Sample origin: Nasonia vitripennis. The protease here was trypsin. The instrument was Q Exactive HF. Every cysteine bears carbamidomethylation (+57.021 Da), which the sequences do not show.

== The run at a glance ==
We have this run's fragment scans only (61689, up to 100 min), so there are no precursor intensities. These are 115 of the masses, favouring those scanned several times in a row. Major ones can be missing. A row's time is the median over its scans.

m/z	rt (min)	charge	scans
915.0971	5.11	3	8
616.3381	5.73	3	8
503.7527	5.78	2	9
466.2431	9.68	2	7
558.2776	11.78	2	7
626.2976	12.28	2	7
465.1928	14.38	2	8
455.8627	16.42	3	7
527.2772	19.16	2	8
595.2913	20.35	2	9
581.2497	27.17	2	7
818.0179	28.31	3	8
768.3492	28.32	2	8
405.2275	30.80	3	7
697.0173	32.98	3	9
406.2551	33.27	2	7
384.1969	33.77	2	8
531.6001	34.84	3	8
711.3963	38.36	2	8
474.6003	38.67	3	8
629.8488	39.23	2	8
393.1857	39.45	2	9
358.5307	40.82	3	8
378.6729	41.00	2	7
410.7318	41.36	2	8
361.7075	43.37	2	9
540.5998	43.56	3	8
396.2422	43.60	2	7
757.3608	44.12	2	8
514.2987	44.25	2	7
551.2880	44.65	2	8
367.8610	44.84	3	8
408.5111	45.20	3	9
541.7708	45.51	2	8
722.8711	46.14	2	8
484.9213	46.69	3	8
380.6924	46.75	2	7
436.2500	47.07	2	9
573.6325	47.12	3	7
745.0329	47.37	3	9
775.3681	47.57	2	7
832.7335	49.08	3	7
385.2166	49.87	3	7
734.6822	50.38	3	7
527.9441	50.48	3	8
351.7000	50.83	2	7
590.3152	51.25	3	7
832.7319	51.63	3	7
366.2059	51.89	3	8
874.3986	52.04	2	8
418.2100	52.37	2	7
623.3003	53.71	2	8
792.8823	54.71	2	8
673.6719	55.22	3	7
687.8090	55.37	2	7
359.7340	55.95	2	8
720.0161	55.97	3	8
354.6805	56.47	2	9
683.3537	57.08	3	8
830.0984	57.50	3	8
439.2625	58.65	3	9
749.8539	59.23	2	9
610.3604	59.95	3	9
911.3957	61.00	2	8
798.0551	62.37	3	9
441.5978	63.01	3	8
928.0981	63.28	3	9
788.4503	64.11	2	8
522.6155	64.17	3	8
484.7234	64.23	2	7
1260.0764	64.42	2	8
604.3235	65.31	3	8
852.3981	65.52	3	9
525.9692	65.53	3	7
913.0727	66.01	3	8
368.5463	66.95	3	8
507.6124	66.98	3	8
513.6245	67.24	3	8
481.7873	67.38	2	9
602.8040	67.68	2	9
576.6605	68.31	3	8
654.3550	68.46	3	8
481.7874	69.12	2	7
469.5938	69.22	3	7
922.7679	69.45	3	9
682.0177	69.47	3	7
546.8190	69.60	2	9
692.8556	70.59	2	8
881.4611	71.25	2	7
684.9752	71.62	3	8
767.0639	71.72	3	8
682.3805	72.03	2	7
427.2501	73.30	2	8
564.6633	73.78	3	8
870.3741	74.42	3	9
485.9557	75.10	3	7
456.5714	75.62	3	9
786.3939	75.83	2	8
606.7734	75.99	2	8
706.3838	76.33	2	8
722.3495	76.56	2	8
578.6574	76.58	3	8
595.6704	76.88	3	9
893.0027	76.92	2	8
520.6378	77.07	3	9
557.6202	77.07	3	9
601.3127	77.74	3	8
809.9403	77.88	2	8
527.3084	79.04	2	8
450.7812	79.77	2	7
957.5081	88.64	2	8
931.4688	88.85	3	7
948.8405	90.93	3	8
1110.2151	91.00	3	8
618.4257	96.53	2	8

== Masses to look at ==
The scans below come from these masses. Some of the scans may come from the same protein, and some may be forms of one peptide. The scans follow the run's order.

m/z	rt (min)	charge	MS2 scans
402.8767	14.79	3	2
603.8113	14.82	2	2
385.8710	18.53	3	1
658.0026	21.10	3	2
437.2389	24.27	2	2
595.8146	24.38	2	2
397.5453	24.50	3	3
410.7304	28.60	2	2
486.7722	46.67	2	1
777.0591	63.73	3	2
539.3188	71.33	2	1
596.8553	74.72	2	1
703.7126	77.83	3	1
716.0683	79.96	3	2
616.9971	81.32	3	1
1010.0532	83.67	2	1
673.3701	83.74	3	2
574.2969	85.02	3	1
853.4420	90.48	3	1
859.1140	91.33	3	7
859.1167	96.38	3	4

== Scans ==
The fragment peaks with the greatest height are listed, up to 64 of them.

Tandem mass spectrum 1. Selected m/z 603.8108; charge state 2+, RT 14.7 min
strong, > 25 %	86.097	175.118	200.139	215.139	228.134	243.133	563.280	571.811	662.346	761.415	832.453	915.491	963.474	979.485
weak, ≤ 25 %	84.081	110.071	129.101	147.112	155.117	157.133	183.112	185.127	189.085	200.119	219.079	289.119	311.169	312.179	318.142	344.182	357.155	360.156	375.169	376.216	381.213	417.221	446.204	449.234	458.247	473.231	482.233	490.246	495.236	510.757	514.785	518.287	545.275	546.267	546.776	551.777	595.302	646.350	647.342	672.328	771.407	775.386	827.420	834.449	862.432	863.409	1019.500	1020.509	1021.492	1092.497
ID: NIM[Oxidation]AVVNHHR, 99%
Protein: Apolipophorins (100120378, A0A7M7G5E8)
Peak assignments:
175.118	y1
312.179	y2
449.234	y3
563.280	y4
662.346	y5
761.415	y6
381.213	y6^2
832.453	y7
979.485	y8
490.246	y8^2
228.134	b2
375.169	b3
446.204	b4
545.275	b5
915.491	y8-64
458.247	y8-64^2
311.169	b3-64
357.155	b3-18
200.139	a2
571.811	parent-64^2
595.302	parent-17^2
219.079	internal-M[Oxidation]A
86.097	immonium L/I
110.071	immonium H

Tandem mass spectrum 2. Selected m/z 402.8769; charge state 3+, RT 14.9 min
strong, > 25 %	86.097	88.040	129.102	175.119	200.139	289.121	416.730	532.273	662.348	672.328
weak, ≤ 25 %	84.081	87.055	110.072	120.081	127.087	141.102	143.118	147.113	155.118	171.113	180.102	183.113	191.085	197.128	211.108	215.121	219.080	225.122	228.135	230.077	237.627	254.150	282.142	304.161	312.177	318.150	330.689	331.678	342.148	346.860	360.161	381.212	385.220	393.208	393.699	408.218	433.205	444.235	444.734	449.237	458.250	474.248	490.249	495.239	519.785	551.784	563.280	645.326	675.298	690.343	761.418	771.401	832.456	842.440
The same neutral mass as scan 1, in a different charge state and at about the same time. Shared peaks include scan 1's y2, y3, y4, y5, y6, y6^2, y7 and y8^2.
ID: NIM[Oxidation]AVVNHHR, 99%
Protein: Apolipophorins (100120378, A0A7M7G5E8)
Peak assignments:
175.119	y1
312.177	y2
449.237	y3
225.122	y3^2
563.280	y4
282.142	y4^2
662.348	y5
331.678	y5^2
761.418	y6
381.212	y6^2
832.456	y7
416.730	y7^2
490.249	y8^2
228.135	b2
645.326	y5-17
408.218	y7-17^2
458.250	y8-64^2
211.108	b2-17
87.055	a1
200.139	a2
143.118	internal-AV-28
171.113	internal-AV
191.085	internal-M[Oxidation]A-28
219.080	internal-M[Oxidation]A
318.150	internal-M[Oxidation]AV
86.097	immonium L/I
110.072	immonium H

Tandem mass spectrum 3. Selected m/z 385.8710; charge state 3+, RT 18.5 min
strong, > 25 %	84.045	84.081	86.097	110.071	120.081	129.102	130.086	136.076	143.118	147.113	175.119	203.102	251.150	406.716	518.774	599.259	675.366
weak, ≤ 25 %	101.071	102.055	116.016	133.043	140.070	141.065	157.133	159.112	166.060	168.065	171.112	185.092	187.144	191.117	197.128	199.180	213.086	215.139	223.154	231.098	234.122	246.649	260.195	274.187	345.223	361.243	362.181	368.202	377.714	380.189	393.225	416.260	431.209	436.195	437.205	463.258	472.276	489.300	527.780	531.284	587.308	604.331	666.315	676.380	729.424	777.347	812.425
ID: TELHADQTIK, 99%
Protein: Apolipophorins (100120378, A0A7M7G5E8)
Peak assignments:
147.113	y1
260.195	y2
361.243	y3
489.300	y4
604.331	y5
675.366	y6
812.425	y7
406.716	y7^2
463.258	y8^2
527.780	y9^2
231.098	b2
129.102	y1-18
130.086	y1-17
472.276	y4-17
587.308	y5-17
518.774	y9-18^2
213.086	b2-18
777.347	b7-18
203.102	a2
187.144	internal-TI-28
197.128	internal-TI-18
215.139	internal-TI
223.154	internal-LH-28
251.150	internal-LH
84.045	immonium E-18
84.081	immonium K-17
86.097	immonium L/I
101.071	immonium Q
102.055	immonium E
110.071	immonium H

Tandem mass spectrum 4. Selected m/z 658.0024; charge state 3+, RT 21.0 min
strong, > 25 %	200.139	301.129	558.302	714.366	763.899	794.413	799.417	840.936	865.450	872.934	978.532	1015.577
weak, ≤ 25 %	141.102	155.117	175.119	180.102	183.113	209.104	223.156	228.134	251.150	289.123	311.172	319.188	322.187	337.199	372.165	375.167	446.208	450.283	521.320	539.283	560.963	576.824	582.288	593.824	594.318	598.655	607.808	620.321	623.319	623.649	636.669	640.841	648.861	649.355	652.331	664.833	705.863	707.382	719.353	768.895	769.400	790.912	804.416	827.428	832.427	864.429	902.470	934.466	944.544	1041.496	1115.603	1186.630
Compared with scan 2, the neutral mass is about 765.38 Da heavier. Recurring here: that scan's b2 and y1. Shifted by that mass, divided by the ion's charge: that scan's y3^2 to 607.808 (y9^2 here), y4^2 to 664.833 (y10^2 here), y5^2 to 714.366 (y11^2 here), y6^2 to 763.899 (y12^2 here), y7^2 to 799.417 (y13^2 here).
ID: NIM[Oxidation]AVVNHHREHLTER, 99%
Protein: Apolipophorins (100120378, A0A7M7G5E8)
Peak assignments:
175.119	y1
539.283	y8^2
607.808	y9^2
664.833	y10^2
714.366	y11^2
763.899	y12^2
799.417	y13^2
872.934	y14^2
582.288	y14^3
228.134	b2
375.167	b3
446.208	b4
790.912	y13-17^2
840.936	y14-64^2
864.429	y14-17^2
311.172	b3-64
719.353	b12-17^2
200.139	a2
636.669	parent-64^3
652.331	parent-17^3
Probable second peptide in the scan: KAHLASQYLQR (2+, m/z 657.87): b3 337.199, b4 450.283, b5 521.320, y5 707.382, y6 794.413, y7 865.450, y8 978.532, y10 1186.630

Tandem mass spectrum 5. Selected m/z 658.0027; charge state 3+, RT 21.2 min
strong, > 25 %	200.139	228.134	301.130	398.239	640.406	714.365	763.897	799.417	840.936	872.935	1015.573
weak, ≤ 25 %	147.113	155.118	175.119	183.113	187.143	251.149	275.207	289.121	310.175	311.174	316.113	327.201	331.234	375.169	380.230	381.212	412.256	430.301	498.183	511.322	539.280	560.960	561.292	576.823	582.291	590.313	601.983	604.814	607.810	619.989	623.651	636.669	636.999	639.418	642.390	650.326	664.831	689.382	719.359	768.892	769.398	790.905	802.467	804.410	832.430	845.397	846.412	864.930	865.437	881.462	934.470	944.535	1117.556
Same precursor as scan 4 and at about the same time. Shared peaks include that scan's y8^2, y9^2, y10^2, y11^2, y12^2, y13^2, y14^2 and y14^3.
ID: NIM[Oxidation]AVVNHHREHLTER, 99%
Protein: Apolipophorins (100120378, A0A7M7G5E8)
Peak assignments:
175.119	y1
539.280	y8^2
607.810	y9^2
664.831	y10^2
714.365	y11^2
763.897	y12^2
799.417	y13^2
872.935	y14^2
582.291	y14^3
619.989	y15^3
228.134	b2
375.169	b3
790.905	y13-17^2
840.936	y14-64^2
650.326	b11-18^2
200.139	a2
636.669	parent-64^3
636.999	parent-64^3 iso1

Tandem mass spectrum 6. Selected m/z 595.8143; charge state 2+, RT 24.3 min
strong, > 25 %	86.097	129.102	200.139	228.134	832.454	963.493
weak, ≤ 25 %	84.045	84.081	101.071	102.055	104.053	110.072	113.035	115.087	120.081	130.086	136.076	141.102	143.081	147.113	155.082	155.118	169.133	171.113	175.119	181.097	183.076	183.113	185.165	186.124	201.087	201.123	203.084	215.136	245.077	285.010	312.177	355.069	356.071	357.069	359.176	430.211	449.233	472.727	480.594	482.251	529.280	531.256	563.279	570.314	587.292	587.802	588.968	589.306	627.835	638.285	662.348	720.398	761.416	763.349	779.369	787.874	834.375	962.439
Relative to scan 1, the neutral mass is about 15.99 Da lighter. Recurring here: that scan's b2, y1, y2, y3, y4, y5, y6 and y7. Shifted by that mass, divided by the ion's charge: that scan's b3 to 359.176, b4 to 430.211, b5 to 529.280, y8 to 963.493, y8^2 to 482.251.
ID: NIMAVVNHHR, 99%
Protein: Apolipophorins (100120378, A0A7M7G5E8)
Peak assignments:
175.119	y1
312.177	y2
449.233	y3
563.279	y4
662.348	y5
761.416	y6
832.454	y7
963.493	y8
482.251	y8^2
228.134	b2
359.176	b3
430.211	b4
529.280	b5
200.139	a2
171.113	internal-AV
203.084	internal-MA
86.097	immonium L/I
104.053	immonium M
110.072	immonium H

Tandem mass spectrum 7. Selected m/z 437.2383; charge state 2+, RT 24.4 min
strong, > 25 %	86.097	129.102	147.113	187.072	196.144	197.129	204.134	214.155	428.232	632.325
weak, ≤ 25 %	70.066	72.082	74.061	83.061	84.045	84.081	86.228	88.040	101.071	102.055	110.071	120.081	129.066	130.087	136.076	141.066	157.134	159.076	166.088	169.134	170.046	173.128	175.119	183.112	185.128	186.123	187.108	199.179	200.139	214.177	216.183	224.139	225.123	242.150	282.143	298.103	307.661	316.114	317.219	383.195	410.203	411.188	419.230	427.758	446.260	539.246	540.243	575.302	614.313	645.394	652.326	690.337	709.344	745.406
ID: QIGEEIGK, 99%
Protein: Apolipophorins (100120378, A0A7M7G5E8)
Peak assignments:
147.113	y1
204.134	y2
317.219	y3
446.260	y4
575.302	y5
632.325	y6
745.406	y7
242.150	b2
129.102	y1-18
130.087	y1-17
186.123	y2-18
187.108	y2-17
614.313	y6-18
307.661	y6-18^2
224.139	b2-18
225.123	b2-17
282.143	b3-17
410.203	b4-18
411.188	b4-17
539.246	b5-18
652.326	b6-18
709.344	b7-18
101.071	a1
214.155	a2
428.232	parent-18^2
159.076	internal-GE-28
187.072	internal-GE
298.103	internal-GEE-18
316.114	internal-GEE
84.045	immonium E-18
84.081	immonium K-17
86.097	immonium L/I
102.055	immonium E

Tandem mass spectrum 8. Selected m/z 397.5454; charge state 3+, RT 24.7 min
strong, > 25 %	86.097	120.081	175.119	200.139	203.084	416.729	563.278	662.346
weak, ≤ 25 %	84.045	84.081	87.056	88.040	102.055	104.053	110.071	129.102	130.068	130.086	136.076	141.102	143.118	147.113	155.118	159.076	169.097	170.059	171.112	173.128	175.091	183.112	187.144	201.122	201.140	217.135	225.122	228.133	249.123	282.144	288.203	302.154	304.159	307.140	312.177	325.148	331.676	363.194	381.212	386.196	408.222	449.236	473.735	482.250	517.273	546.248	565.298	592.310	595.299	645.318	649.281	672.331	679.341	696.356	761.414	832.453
Same neutral mass as scan 6, in a different charge state and at about the same time. Shared peaks include scan 6's y1, y2, y3, y4, y5, y6, y7 and y8^2.
ID: NIMAVVNHHR, 99%
Protein: Apolipophorins (100120378, A0A7M7G5E8)
Peak assignments:
175.119	y1
312.177	y2
449.236	y3
225.122	y3^2
563.278	y4
282.144	y4^2
662.346	y5
331.676	y5^2
761.414	y6
381.212	y6^2
832.453	y7
416.729	y7^2
482.250	y8^2
228.133	b2
546.248	y4-17
645.318	y5-17
473.735	y8-17^2
87.056	a1
200.139	a2
143.118	internal-AV-28
171.112	internal-AV
175.091	internal-MA-28
203.084	internal-MA
302.154	internal-MAV
86.097	immonium L/I
104.053	immonium M
110.071	immonium H

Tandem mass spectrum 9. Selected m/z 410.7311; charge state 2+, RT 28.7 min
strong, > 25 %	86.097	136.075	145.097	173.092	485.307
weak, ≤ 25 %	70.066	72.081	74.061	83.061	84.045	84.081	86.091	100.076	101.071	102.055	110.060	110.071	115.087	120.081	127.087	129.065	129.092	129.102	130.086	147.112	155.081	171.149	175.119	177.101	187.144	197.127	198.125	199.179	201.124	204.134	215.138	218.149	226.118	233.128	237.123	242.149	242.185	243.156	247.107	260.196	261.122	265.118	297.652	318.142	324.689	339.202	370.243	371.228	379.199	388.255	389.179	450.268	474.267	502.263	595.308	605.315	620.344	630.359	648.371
ID: ATYPQLK, 99%
Protein: Apolipophorins (100120378, A0A7M7G5E8)
Peak assignments:
147.112	y1
260.196	y2
388.255	y3
485.307	y4
243.156	y4^2
648.371	y5
324.689	y5^2
173.092	b2
129.102	y1-18
130.086	y1-17
242.185	y2-18
370.243	y3-18
371.228	y3-17
155.081	b2-18
318.142	b3-18
145.097	a2
198.125	internal-PQ-28
226.118	internal-PQ
233.128	internal-YP-28
237.123	internal-TY-28
242.149	internal-QL
247.107	internal-TY-18
261.122	internal-YP
265.118	internal-TY
339.202	internal-PQL
389.179	internal-YPQ
502.263	internal-YPQL
70.066	immonium P
74.061	immonium T
84.045	immonium Q-17
84.081	immonium K-17
86.097	immonium L/I
101.071	immonium Q
136.075	immonium Y

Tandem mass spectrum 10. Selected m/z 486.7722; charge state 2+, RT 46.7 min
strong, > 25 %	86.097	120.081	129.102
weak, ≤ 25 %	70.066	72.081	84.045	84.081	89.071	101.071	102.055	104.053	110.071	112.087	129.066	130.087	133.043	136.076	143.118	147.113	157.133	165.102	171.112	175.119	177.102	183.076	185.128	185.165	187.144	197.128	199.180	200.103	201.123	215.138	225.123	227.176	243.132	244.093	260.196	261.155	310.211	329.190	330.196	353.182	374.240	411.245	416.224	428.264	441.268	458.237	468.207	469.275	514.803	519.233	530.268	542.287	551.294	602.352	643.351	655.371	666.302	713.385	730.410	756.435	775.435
ID: EIQDILNK, 85%; else another sequence or form, 15%
Protein: Apolipophorins (100120378, A0A7M7G5E8)
Peak assignments:
147.113	y1
261.155	y2
374.240	y3
602.352	y5
730.410	y6
243.132	b2
129.102	y1-18
130.087	y1-17
713.385	y6-17
225.123	b2-18
353.182	b3-18
468.207	b4-18
102.055	a1
215.138	a2
84.045	immonium E-18
84.081	immonium K-17
86.097	immonium L/I
101.071	immonium Q

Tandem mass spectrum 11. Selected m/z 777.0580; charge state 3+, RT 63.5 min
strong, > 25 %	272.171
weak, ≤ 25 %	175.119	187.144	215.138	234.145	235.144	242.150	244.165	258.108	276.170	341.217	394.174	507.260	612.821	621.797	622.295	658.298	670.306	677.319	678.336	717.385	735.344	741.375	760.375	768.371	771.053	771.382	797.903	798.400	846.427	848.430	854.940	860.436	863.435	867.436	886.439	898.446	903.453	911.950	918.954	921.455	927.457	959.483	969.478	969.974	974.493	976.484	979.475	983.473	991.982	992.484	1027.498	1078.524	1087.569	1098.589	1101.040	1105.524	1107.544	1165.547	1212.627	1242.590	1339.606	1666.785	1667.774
ID: KFAEQLQELHEQLNNICSK, 99%
Protein: Apolipophorins (100120378, A0A7M7G5E8)
Peak assignments:
234.145	y2
394.174	y3
507.260	y4
735.344	y6
848.430	y7
976.484	y8
1105.524	y9
1242.590	y10
621.797	y10^2
678.336	y11^2
863.435	y14^2
927.457	y15^2
991.982	y16^2
1027.498	y17^2
1101.040	y18^2
276.170	b2
717.385	b6
974.493	b8
1087.569	b9
612.821	b10^2
741.375	b12^2
797.903	b13^2
854.940	b14^2
911.950	b15^2
918.954	y15-17^2
983.473	y16-17^2
846.427	b14-17^2
903.453	b15-17^2
959.483	b16-18^2
771.053	parent-18^3
771.382	parent-17^3
242.150	internal-QL
258.108	internal-EQ
798.400	b13^2 iso1
992.484	y16^2 iso1

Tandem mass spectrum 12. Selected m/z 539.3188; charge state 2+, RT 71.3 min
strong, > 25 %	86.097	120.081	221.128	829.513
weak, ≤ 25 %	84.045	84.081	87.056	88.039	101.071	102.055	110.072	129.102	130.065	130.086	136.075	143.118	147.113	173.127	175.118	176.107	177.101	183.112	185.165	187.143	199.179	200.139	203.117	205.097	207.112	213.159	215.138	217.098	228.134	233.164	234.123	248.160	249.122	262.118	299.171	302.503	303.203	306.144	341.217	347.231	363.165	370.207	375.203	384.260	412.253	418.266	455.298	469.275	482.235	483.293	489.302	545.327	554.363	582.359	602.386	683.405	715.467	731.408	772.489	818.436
ID: TFGGLIAAVTK, 99%
Protein: Apolipophorins (100120378, A0A7M7G5E8)
Peak assignments:
147.113	y1
248.160	y2
347.231	y3
418.266	y4
489.302	y5
602.386	y6
715.467	y7
772.489	y8
829.513	y9
249.122	b2
306.144	b3
363.165	b4
731.408	b8
129.102	y1-18
130.086	y1-17
221.128	a2
177.101	internal-FG-28
205.097	internal-FG
228.134	internal-GGL
262.118	internal-FGG
341.217	internal-GGLI
375.203	internal-FGGL
84.081	immonium K-17
86.097	immonium L/I
120.081	immonium F

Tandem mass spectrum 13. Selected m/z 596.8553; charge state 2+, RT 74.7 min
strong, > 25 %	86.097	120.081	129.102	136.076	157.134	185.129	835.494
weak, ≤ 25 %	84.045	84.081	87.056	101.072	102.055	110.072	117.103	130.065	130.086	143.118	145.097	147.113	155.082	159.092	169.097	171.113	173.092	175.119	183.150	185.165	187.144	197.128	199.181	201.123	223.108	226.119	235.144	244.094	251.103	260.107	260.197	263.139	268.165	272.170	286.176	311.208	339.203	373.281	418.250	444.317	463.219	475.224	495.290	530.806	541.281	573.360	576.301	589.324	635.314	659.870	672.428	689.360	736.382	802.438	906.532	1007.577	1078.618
ID: LATAYVEAILK with an M+1 precursor, 99%
Protein: Apolipophorins (100120378, A0A7M7G5E8)
Peak assignments:
147.113	y1
260.197	y2
373.281	y3
444.317	y4
573.360	y5
672.428	y6
835.494	y7
418.250	y7^2
906.532	y8
1007.577	y9
1078.618	y10
185.129	b2
286.176	b3
129.102	y1-18
130.086	y1-17
495.290	y9-18^2
530.806	y10-18^2
268.165	b3-18
339.203	b4-18
157.134	a2
145.097	internal-AT-28
155.082	internal-AT-18
173.092	internal-AT
235.144	internal-YV-28
263.139	internal-YV
463.219	internal-AYVE
84.045	immonium E-18
84.081	immonium K-17
86.097	immonium L/I
102.055	immonium E
136.076	immonium Y

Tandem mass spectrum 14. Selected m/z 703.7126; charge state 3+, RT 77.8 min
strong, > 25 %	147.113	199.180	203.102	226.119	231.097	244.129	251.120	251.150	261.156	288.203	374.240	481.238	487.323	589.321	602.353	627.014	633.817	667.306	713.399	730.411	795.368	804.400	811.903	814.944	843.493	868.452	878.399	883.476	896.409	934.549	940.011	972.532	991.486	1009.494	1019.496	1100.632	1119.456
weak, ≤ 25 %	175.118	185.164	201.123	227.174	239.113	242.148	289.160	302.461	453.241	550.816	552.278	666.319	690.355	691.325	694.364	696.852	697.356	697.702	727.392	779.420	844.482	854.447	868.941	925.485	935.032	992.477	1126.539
Compared with scan 3, the neutral mass is about 953.52 Da heavier. Recurring here: that scan's b2 and y1. Shifted by that mass, divided by the ion's charge: scan 3's y7^2 to 883.476 (y15^2 here), y8^2 to 940.011 (y16^2 here).
ID: TELHADQTIKEIQDILNK, 99%
Protein: Apolipophorins (100120378, A0A7M7G5E8)
Peak assignments:
147.113	y1
261.156	y2
374.240	y3
487.323	y4
602.353	y5
730.411	y6
843.493	y7
972.532	y8
1100.632	y9
550.816	y9^2
779.420	y13^2
814.944	y14^2
883.476	y15^2
589.321	y15^3
940.011	y16^2
627.014	y16^3
231.097	b2
481.238	b4
552.278	b5
667.306	b6
795.368	b7
896.409	b8
1009.494	b9
633.817	b11^2
690.355	b12^2
811.903	b14^2
868.452	b15^2
244.129	y2-17
713.399	y12-17^2
878.399	b8-18
991.486	b9-18
992.477	b9-17
203.102	a2
697.702	parent-18^3
199.180	internal-IL-28
227.174	internal-IL
242.148	internal-IQ
251.150	internal-LH

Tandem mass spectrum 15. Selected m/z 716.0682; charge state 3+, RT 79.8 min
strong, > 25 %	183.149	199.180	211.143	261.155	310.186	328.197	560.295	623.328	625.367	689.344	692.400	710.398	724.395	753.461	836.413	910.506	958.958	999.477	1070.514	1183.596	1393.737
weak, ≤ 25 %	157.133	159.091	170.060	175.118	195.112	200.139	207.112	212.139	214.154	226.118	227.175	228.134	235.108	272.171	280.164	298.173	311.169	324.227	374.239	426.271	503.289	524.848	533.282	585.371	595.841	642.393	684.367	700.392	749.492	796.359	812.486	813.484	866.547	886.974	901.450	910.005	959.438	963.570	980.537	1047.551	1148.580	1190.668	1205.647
ID: KAQPSLKPLIAYFEGELNK, 99%
Protein: Apolipophorins (100120378, A0A7M7G5E8)
Peak assignments:
261.155	y2
374.239	y3
689.344	y6
836.413	y7
999.477	y8
1070.514	y9
1183.596	y10
1393.737	y12
910.005	y16^2
200.139	b2
328.197	b3
625.367	b6
753.461	b7
886.974	b16^2
310.186	b3-18
311.169	b3-17
710.398	parent-17^3
183.149	internal-PL-28
199.180	internal-LI-28
207.112	internal-AY-28
211.143	internal-PL
226.118	internal-QP
227.175	internal-LI
228.134	internal-LN
235.108	internal-AY
280.164	internal-PSL-18
298.173	internal-PSL
324.227	internal-PLI
426.271	internal-PSLK
910.506	y16^2 iso1

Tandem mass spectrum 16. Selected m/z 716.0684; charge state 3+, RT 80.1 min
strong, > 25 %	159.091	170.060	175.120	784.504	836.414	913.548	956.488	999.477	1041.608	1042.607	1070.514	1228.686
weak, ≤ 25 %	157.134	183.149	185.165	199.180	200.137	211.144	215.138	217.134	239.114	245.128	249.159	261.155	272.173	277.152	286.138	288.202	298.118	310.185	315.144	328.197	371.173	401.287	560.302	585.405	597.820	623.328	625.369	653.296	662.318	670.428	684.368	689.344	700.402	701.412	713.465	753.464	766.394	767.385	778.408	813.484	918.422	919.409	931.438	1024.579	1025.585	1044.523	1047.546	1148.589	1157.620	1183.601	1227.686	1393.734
Same precursor as scan 15 and at about the same time. Recurring here: that scan's b7, y2, y6, y7, y8, y9, y10 and y12.
ID: KAQPSLKPLIAYFEGELNK, 99%
Protein: Apolipophorins (100120378, A0A7M7G5E8)
Peak assignments:
261.155	y2
560.302	y5
689.344	y6
836.414	y7
999.477	y8
1070.514	y9
1183.601	y10
1393.734	y12
200.137	b2
328.197	b3
625.369	b6
753.464	b7
310.185	b3-18

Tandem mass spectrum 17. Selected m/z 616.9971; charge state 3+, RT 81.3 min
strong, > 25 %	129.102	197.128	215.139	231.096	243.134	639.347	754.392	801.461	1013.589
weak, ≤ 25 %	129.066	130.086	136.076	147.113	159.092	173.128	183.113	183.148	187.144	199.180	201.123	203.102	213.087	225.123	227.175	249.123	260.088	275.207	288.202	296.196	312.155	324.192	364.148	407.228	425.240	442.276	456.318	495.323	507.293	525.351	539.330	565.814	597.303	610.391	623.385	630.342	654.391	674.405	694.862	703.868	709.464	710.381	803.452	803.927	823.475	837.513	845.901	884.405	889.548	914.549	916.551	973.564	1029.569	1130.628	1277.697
ID: EIVTEFTDLFEHLKK, 99%
Protein: Apolipophorins (100120378, A0A7M7G5E8)
Peak assignments:
147.113	y1
275.207	y2
525.351	y4
654.391	y5
801.461	y6
914.549	y7
1029.569	y8
1130.628	y9
565.814	y9^2
1277.697	y10
639.347	y10^2
703.868	y11^2
754.392	y12^2
803.927	y13^2
243.134	b2
129.102	y1-18
130.086	y1-17
630.342	y10-18^2
694.862	y11-18^2
225.123	b2-18
324.192	b3-18
425.240	b4-18
215.139	a2
173.128	internal-VT-28
183.113	internal-VT-18
201.123	internal-VT
203.102	internal-TE-28
213.087	internal-TE-18
231.096	internal-TE
249.123	internal-FT
364.148	internal-FTD
Probable second peptide in the scan: TLKLPGVQPLEVLESVK (3+, m/z 617.37): b4 456.318, b6 610.391, y6 674.405, b7 709.464, y7 803.452, b8 837.513, y9 1013.589

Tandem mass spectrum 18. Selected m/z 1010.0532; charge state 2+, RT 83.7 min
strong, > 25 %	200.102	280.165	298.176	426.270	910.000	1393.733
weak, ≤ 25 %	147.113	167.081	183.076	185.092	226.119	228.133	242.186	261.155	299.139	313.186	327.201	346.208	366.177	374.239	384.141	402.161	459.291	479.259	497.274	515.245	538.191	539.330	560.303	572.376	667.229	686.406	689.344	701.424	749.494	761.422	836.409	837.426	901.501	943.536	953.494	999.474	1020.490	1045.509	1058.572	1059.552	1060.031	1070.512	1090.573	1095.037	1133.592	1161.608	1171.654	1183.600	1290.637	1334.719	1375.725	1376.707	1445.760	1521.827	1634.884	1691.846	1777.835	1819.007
ID: AQPSLKPLIAYFEGELNK with an M+1 precursor, 99%
Protein: Apolipophorins (100120378, A0A7M7G5E8)
Peak assignments:
147.113	y1
261.155	y2
374.239	y3
560.303	y5
689.344	y6
836.409	y7
999.474	y8
1070.512	y9
1183.600	y10
1393.733	y12
1521.827	y13
761.422	y13^2
1819.007	y16
910.000	y16^2
200.102	b2
497.274	b5
1375.725	y12-18
1376.707	y12-17
183.076	b2-17
366.177	b4-18
479.259	b5-18
167.081	internal-PS-18
185.092	internal-PS
226.119	internal-QP
228.133	internal-LN
242.186	internal-LK
280.165	internal-PSL-18
298.176	internal-PSL
426.270	internal-PSLK

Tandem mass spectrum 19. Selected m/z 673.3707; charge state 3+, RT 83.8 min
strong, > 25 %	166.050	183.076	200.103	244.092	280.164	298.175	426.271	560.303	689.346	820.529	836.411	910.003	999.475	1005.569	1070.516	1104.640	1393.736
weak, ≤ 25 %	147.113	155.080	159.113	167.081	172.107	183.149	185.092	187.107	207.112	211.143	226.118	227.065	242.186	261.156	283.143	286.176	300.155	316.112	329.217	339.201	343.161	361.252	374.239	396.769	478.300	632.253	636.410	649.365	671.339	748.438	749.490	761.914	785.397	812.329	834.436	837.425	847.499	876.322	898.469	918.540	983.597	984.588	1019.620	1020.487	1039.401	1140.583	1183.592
Against scan 15, this peptide measures about 128.09 Da lighter. The peaks in common include that scan's y3, y6, y7, y8, y9, y10, y12 and y16^2. Shifted by that mass: that scan's b3 to 200.103 (b2 here).
ID: AQPSLKPLIAYFEGELNK, 99%
Protein: Apolipophorins (100120378, A0A7M7G5E8)
Peak assignments:
147.113	y1
261.156	y2
374.239	y3
560.303	y5
689.346	y6
836.411	y7
999.475	y8
1070.516	y9
1183.592	y10
1393.736	y12
910.003	y16^2
200.103	b2
1019.620	b10
671.339	y6-18
183.076	b2-17
172.107	a2
167.081	internal-PS-18
183.149	internal-PL-28
185.092	internal-PS
211.143	internal-PL
226.118	internal-QP
242.186	internal-LK
280.164	internal-PSL-18
298.175	internal-PSL
300.155	internal-GEL
316.112	internal-EGE
329.217	internal-SLK
426.271	internal-PSLK
636.410	internal-PSLKPL

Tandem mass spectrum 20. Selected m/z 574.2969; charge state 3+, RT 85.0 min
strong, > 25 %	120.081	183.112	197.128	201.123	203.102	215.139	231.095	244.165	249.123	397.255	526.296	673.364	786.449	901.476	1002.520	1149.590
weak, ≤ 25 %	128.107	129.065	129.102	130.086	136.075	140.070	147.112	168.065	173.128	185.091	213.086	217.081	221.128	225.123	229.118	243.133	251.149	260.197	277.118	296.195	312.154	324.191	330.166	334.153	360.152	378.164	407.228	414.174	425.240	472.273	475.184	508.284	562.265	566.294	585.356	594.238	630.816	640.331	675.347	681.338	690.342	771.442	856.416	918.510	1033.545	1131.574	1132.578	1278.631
Relative to scan 17, this peptide measures about 128.10 Da lighter. Shared peaks include that scan's b2 and y1. Moved by the same mass: that scan's y4 to 397.255 (y3 here), y5 to 526.296 (y4 here), y6 to 673.364 (y5 here), y7 to 786.449 (y6 here), y8 to 901.476 (y7 here).
ID: EIVTEFTDLFEHLK, 99%
Protein: Apolipophorins (100120378, A0A7M7G5E8)
Peak assignments:
147.112	y1
260.197	y2
397.255	y3
526.296	y4
673.364	y5
786.449	y6
901.476	y7
1002.520	y8
1149.590	y9
1278.631	y10
690.342	y11^2
243.133	b2
129.102	y1-18
130.086	y1-17
508.284	y4-18
1131.574	y9-18
566.294	y9-18^2
630.816	y10-18^2
681.338	y11-18^2
225.123	b2-18
324.191	b3-18
425.240	b4-18
215.139	a2
173.128	internal-VT-28
183.112	internal-VT-18
201.123	internal-VT
203.102	internal-TE-28
213.086	internal-TE-18
217.081	internal-TD
221.128	internal-FT-28
229.118	internal-DL
231.095	internal-TE
249.123	internal-FT
251.149	internal-HL
277.118	internal-EF
312.154	internal-VTE-18
330.166	internal-VTE
360.152	internal-TEF-18
378.164	internal-TEF
414.174	internal-FEH
120.081	immonium F
1132.578	y9-18 iso1

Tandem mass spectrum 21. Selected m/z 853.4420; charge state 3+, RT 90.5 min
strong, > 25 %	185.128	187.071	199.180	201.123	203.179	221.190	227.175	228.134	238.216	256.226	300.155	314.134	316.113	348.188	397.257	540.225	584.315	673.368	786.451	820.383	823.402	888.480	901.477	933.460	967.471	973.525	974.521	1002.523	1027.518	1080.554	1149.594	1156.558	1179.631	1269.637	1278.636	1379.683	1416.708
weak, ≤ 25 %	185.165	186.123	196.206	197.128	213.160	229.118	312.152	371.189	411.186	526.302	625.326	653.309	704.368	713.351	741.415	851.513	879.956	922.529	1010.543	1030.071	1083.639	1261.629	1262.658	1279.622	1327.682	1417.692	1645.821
Relative to scan 20, the neutral mass is about 837.44 Da heavier. Recurring here: that scan's y3, y4, y5, y6, y7, y8, y9 and y10. Moved by the same mass: that scan's b2 to 1080.554 (b10 here).
ID: [Gln->pyro-Glu]-QIGEEIGKEIVTEFTDLFEHLK, 99%
Protein: Apolipophorins (100120378, A0A7M7G5E8)
Peak assignments:
397.257	y3
526.302	y4
673.368	y5
786.451	y6
901.477	y7
1002.523	y8
1149.594	y9
1278.636	y10
1379.683	y11
411.186	b4
540.225	b5
653.309	b6
967.471	b9
1080.554	b10
1179.631	b11
1262.658	b12-18
197.128	a2
300.155	internal-IGE
316.113	internal-GEE

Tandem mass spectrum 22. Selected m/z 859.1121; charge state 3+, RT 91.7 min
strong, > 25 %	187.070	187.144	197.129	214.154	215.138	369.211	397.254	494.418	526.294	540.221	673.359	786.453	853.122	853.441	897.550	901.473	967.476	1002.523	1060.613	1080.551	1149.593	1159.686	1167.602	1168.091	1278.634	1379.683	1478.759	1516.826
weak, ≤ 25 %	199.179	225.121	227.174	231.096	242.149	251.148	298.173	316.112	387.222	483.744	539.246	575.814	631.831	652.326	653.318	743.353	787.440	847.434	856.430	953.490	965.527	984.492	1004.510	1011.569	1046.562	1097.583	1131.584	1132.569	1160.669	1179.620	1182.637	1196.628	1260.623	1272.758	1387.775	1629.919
Against scan 21, the neutral mass is about 17.01 Da heavier. Shared peaks include scan 21's y4, y5, y6, y7, y8, y9, y10 and y11. Shifted by that mass: scan 21's b9 to 984.492, b10 to 1097.583, b11 to 1196.628.
ID: QIGEEIGKEIVTEFTDLFEHLK, 99%
Protein: Apolipophorins (100120378, A0A7M7G5E8)
Peak assignments:
397.254	y3
526.294	y4
673.359	y5
786.453	y6
901.473	y7
1002.523	y8
1149.593	y9
1278.634	y10
1379.683	y11
1478.759	y12
953.490	y16^2
1167.602	y20^2
242.149	b2
984.492	b9
1097.583	b10
1196.628	b11
1131.584	y9-18
1132.569	y9-17
1260.623	y10-18
225.121	b2-17
539.246	b5-18
540.221	b5-17
652.326	b6-18
653.318	b6-17
967.476	b9-17
483.744	b9-18^2
1080.551	b10-17
1179.620	b11-17
214.154	a2
853.122	parent-18^3
853.441	parent-17^3
187.070	internal-GE
231.096	internal-TE
251.148	internal-HL
316.112	internal-GEE

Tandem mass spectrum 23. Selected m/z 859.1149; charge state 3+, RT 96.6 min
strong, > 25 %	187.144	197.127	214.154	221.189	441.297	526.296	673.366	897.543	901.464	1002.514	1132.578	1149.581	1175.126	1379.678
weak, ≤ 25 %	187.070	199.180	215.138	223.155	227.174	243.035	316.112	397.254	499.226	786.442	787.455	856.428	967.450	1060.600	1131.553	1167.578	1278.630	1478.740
The same precursor as scan 22, but 5 min later. The peaks in common include that scan's y6, y7, y8, y9, y10, y11, y12 and y20^2.
ID: QIGEEIGKEIVTEFTDLFEHLK, 99%
Protein: Apolipophorins (100120378, A0A7M7G5E8)
Peak assignments:
397.254	y3
526.296	y4
673.366	y5
786.442	y6
901.464	y7
1002.514	y8
1149.581	y9
1278.630	y10
1379.678	y11
1478.740	y12
1167.578	y20^2
1131.553	y9-18
1132.578	y9-17
967.450	b9-17
214.154	a2
187.070	internal-GE
316.112	internal-GEE

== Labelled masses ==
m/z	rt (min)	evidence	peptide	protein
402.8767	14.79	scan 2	NIM[Oxidation]AVVNHHR	Apolipophorins (A0A7M7G5E8)
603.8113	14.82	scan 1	NIM[Oxidation]AVVNHHR	Apolipophorins (A0A7M7G5E8)
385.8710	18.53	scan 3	TELHADQTIK	Apolipophorins (A0A7M7G5E8)
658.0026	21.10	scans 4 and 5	NIM[Oxidation]AVVNHHREHLTER	Apolipophorins (A0A7M7G5E8)
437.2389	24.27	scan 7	QIGEEIGK	Apolipophorins (A0A7M7G5E8)
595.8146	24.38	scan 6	NIMAVVNHHR	Apolipophorins (A0A7M7G5E8)
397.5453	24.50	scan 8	NIMAVVNHHR	Apolipophorins (A0A7M7G5E8)
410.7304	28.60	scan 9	ATYPQLK	Apolipophorins (A0A7M7G5E8)
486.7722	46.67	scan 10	EIQDILNK	Apolipophorins (A0A7M7G5E8)
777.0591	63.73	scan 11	KFAEQLQELHEQLNNICSK	Apolipophorins (A0A7M7G5E8)
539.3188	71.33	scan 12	TFGGLIAAVTK	Apolipophorins (A0A7M7G5E8)
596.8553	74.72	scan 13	LATAYVEAILK with an M+1 precursor	Apolipophorins (A0A7M7G5E8)
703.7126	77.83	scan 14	TELHADQTIKEIQDILNK	Apolipophorins (A0A7M7G5E8)
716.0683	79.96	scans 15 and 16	KAQPSLKPLIAYFEGELNK	Apolipophorins (A0A7M7G5E8)
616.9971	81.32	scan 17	EIVTEFTDLFEHLKK	Apolipophorins (A0A7M7G5E8)
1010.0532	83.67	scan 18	AQPSLKPLIAYFEGELNK with an M+1 precursor	Apolipophorins (A0A7M7G5E8)
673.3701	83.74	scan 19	AQPSLKPLIAYFEGELNK	Apolipophorins (A0A7M7G5E8)
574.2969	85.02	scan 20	EIVTEFTDLFEHLK	Apolipophorins (A0A7M7G5E8)
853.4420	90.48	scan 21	[Gln->pyro-Glu]-QIGEEIGKEIVTEFTDLFEHLK	Apolipophorins (A0A7M7G5E8)
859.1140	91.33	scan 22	QIGEEIGKEIVTEFTDLFEHLK	Apolipophorins (A0A7M7G5E8)
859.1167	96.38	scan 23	QIGEEIGKEIVTEFTDLFEHLK	Apolipophorins (A0A7M7G5E8)

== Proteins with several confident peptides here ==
- Scans 1, 2, 3, 4, 5, 6, 7, 8, 9, 10, 11, 12, 13, 14, 15, 16, 17, 18, 19, 20, 21, 22 and 23: 15 peptides of Apolipophorins (100120378, A0A7M7G5E8). These scans cover residues 2445-2460, 2466-2506, 2509-2537, 2541-2559, 2566-2572 and 2592-2602 of its 3385 residues.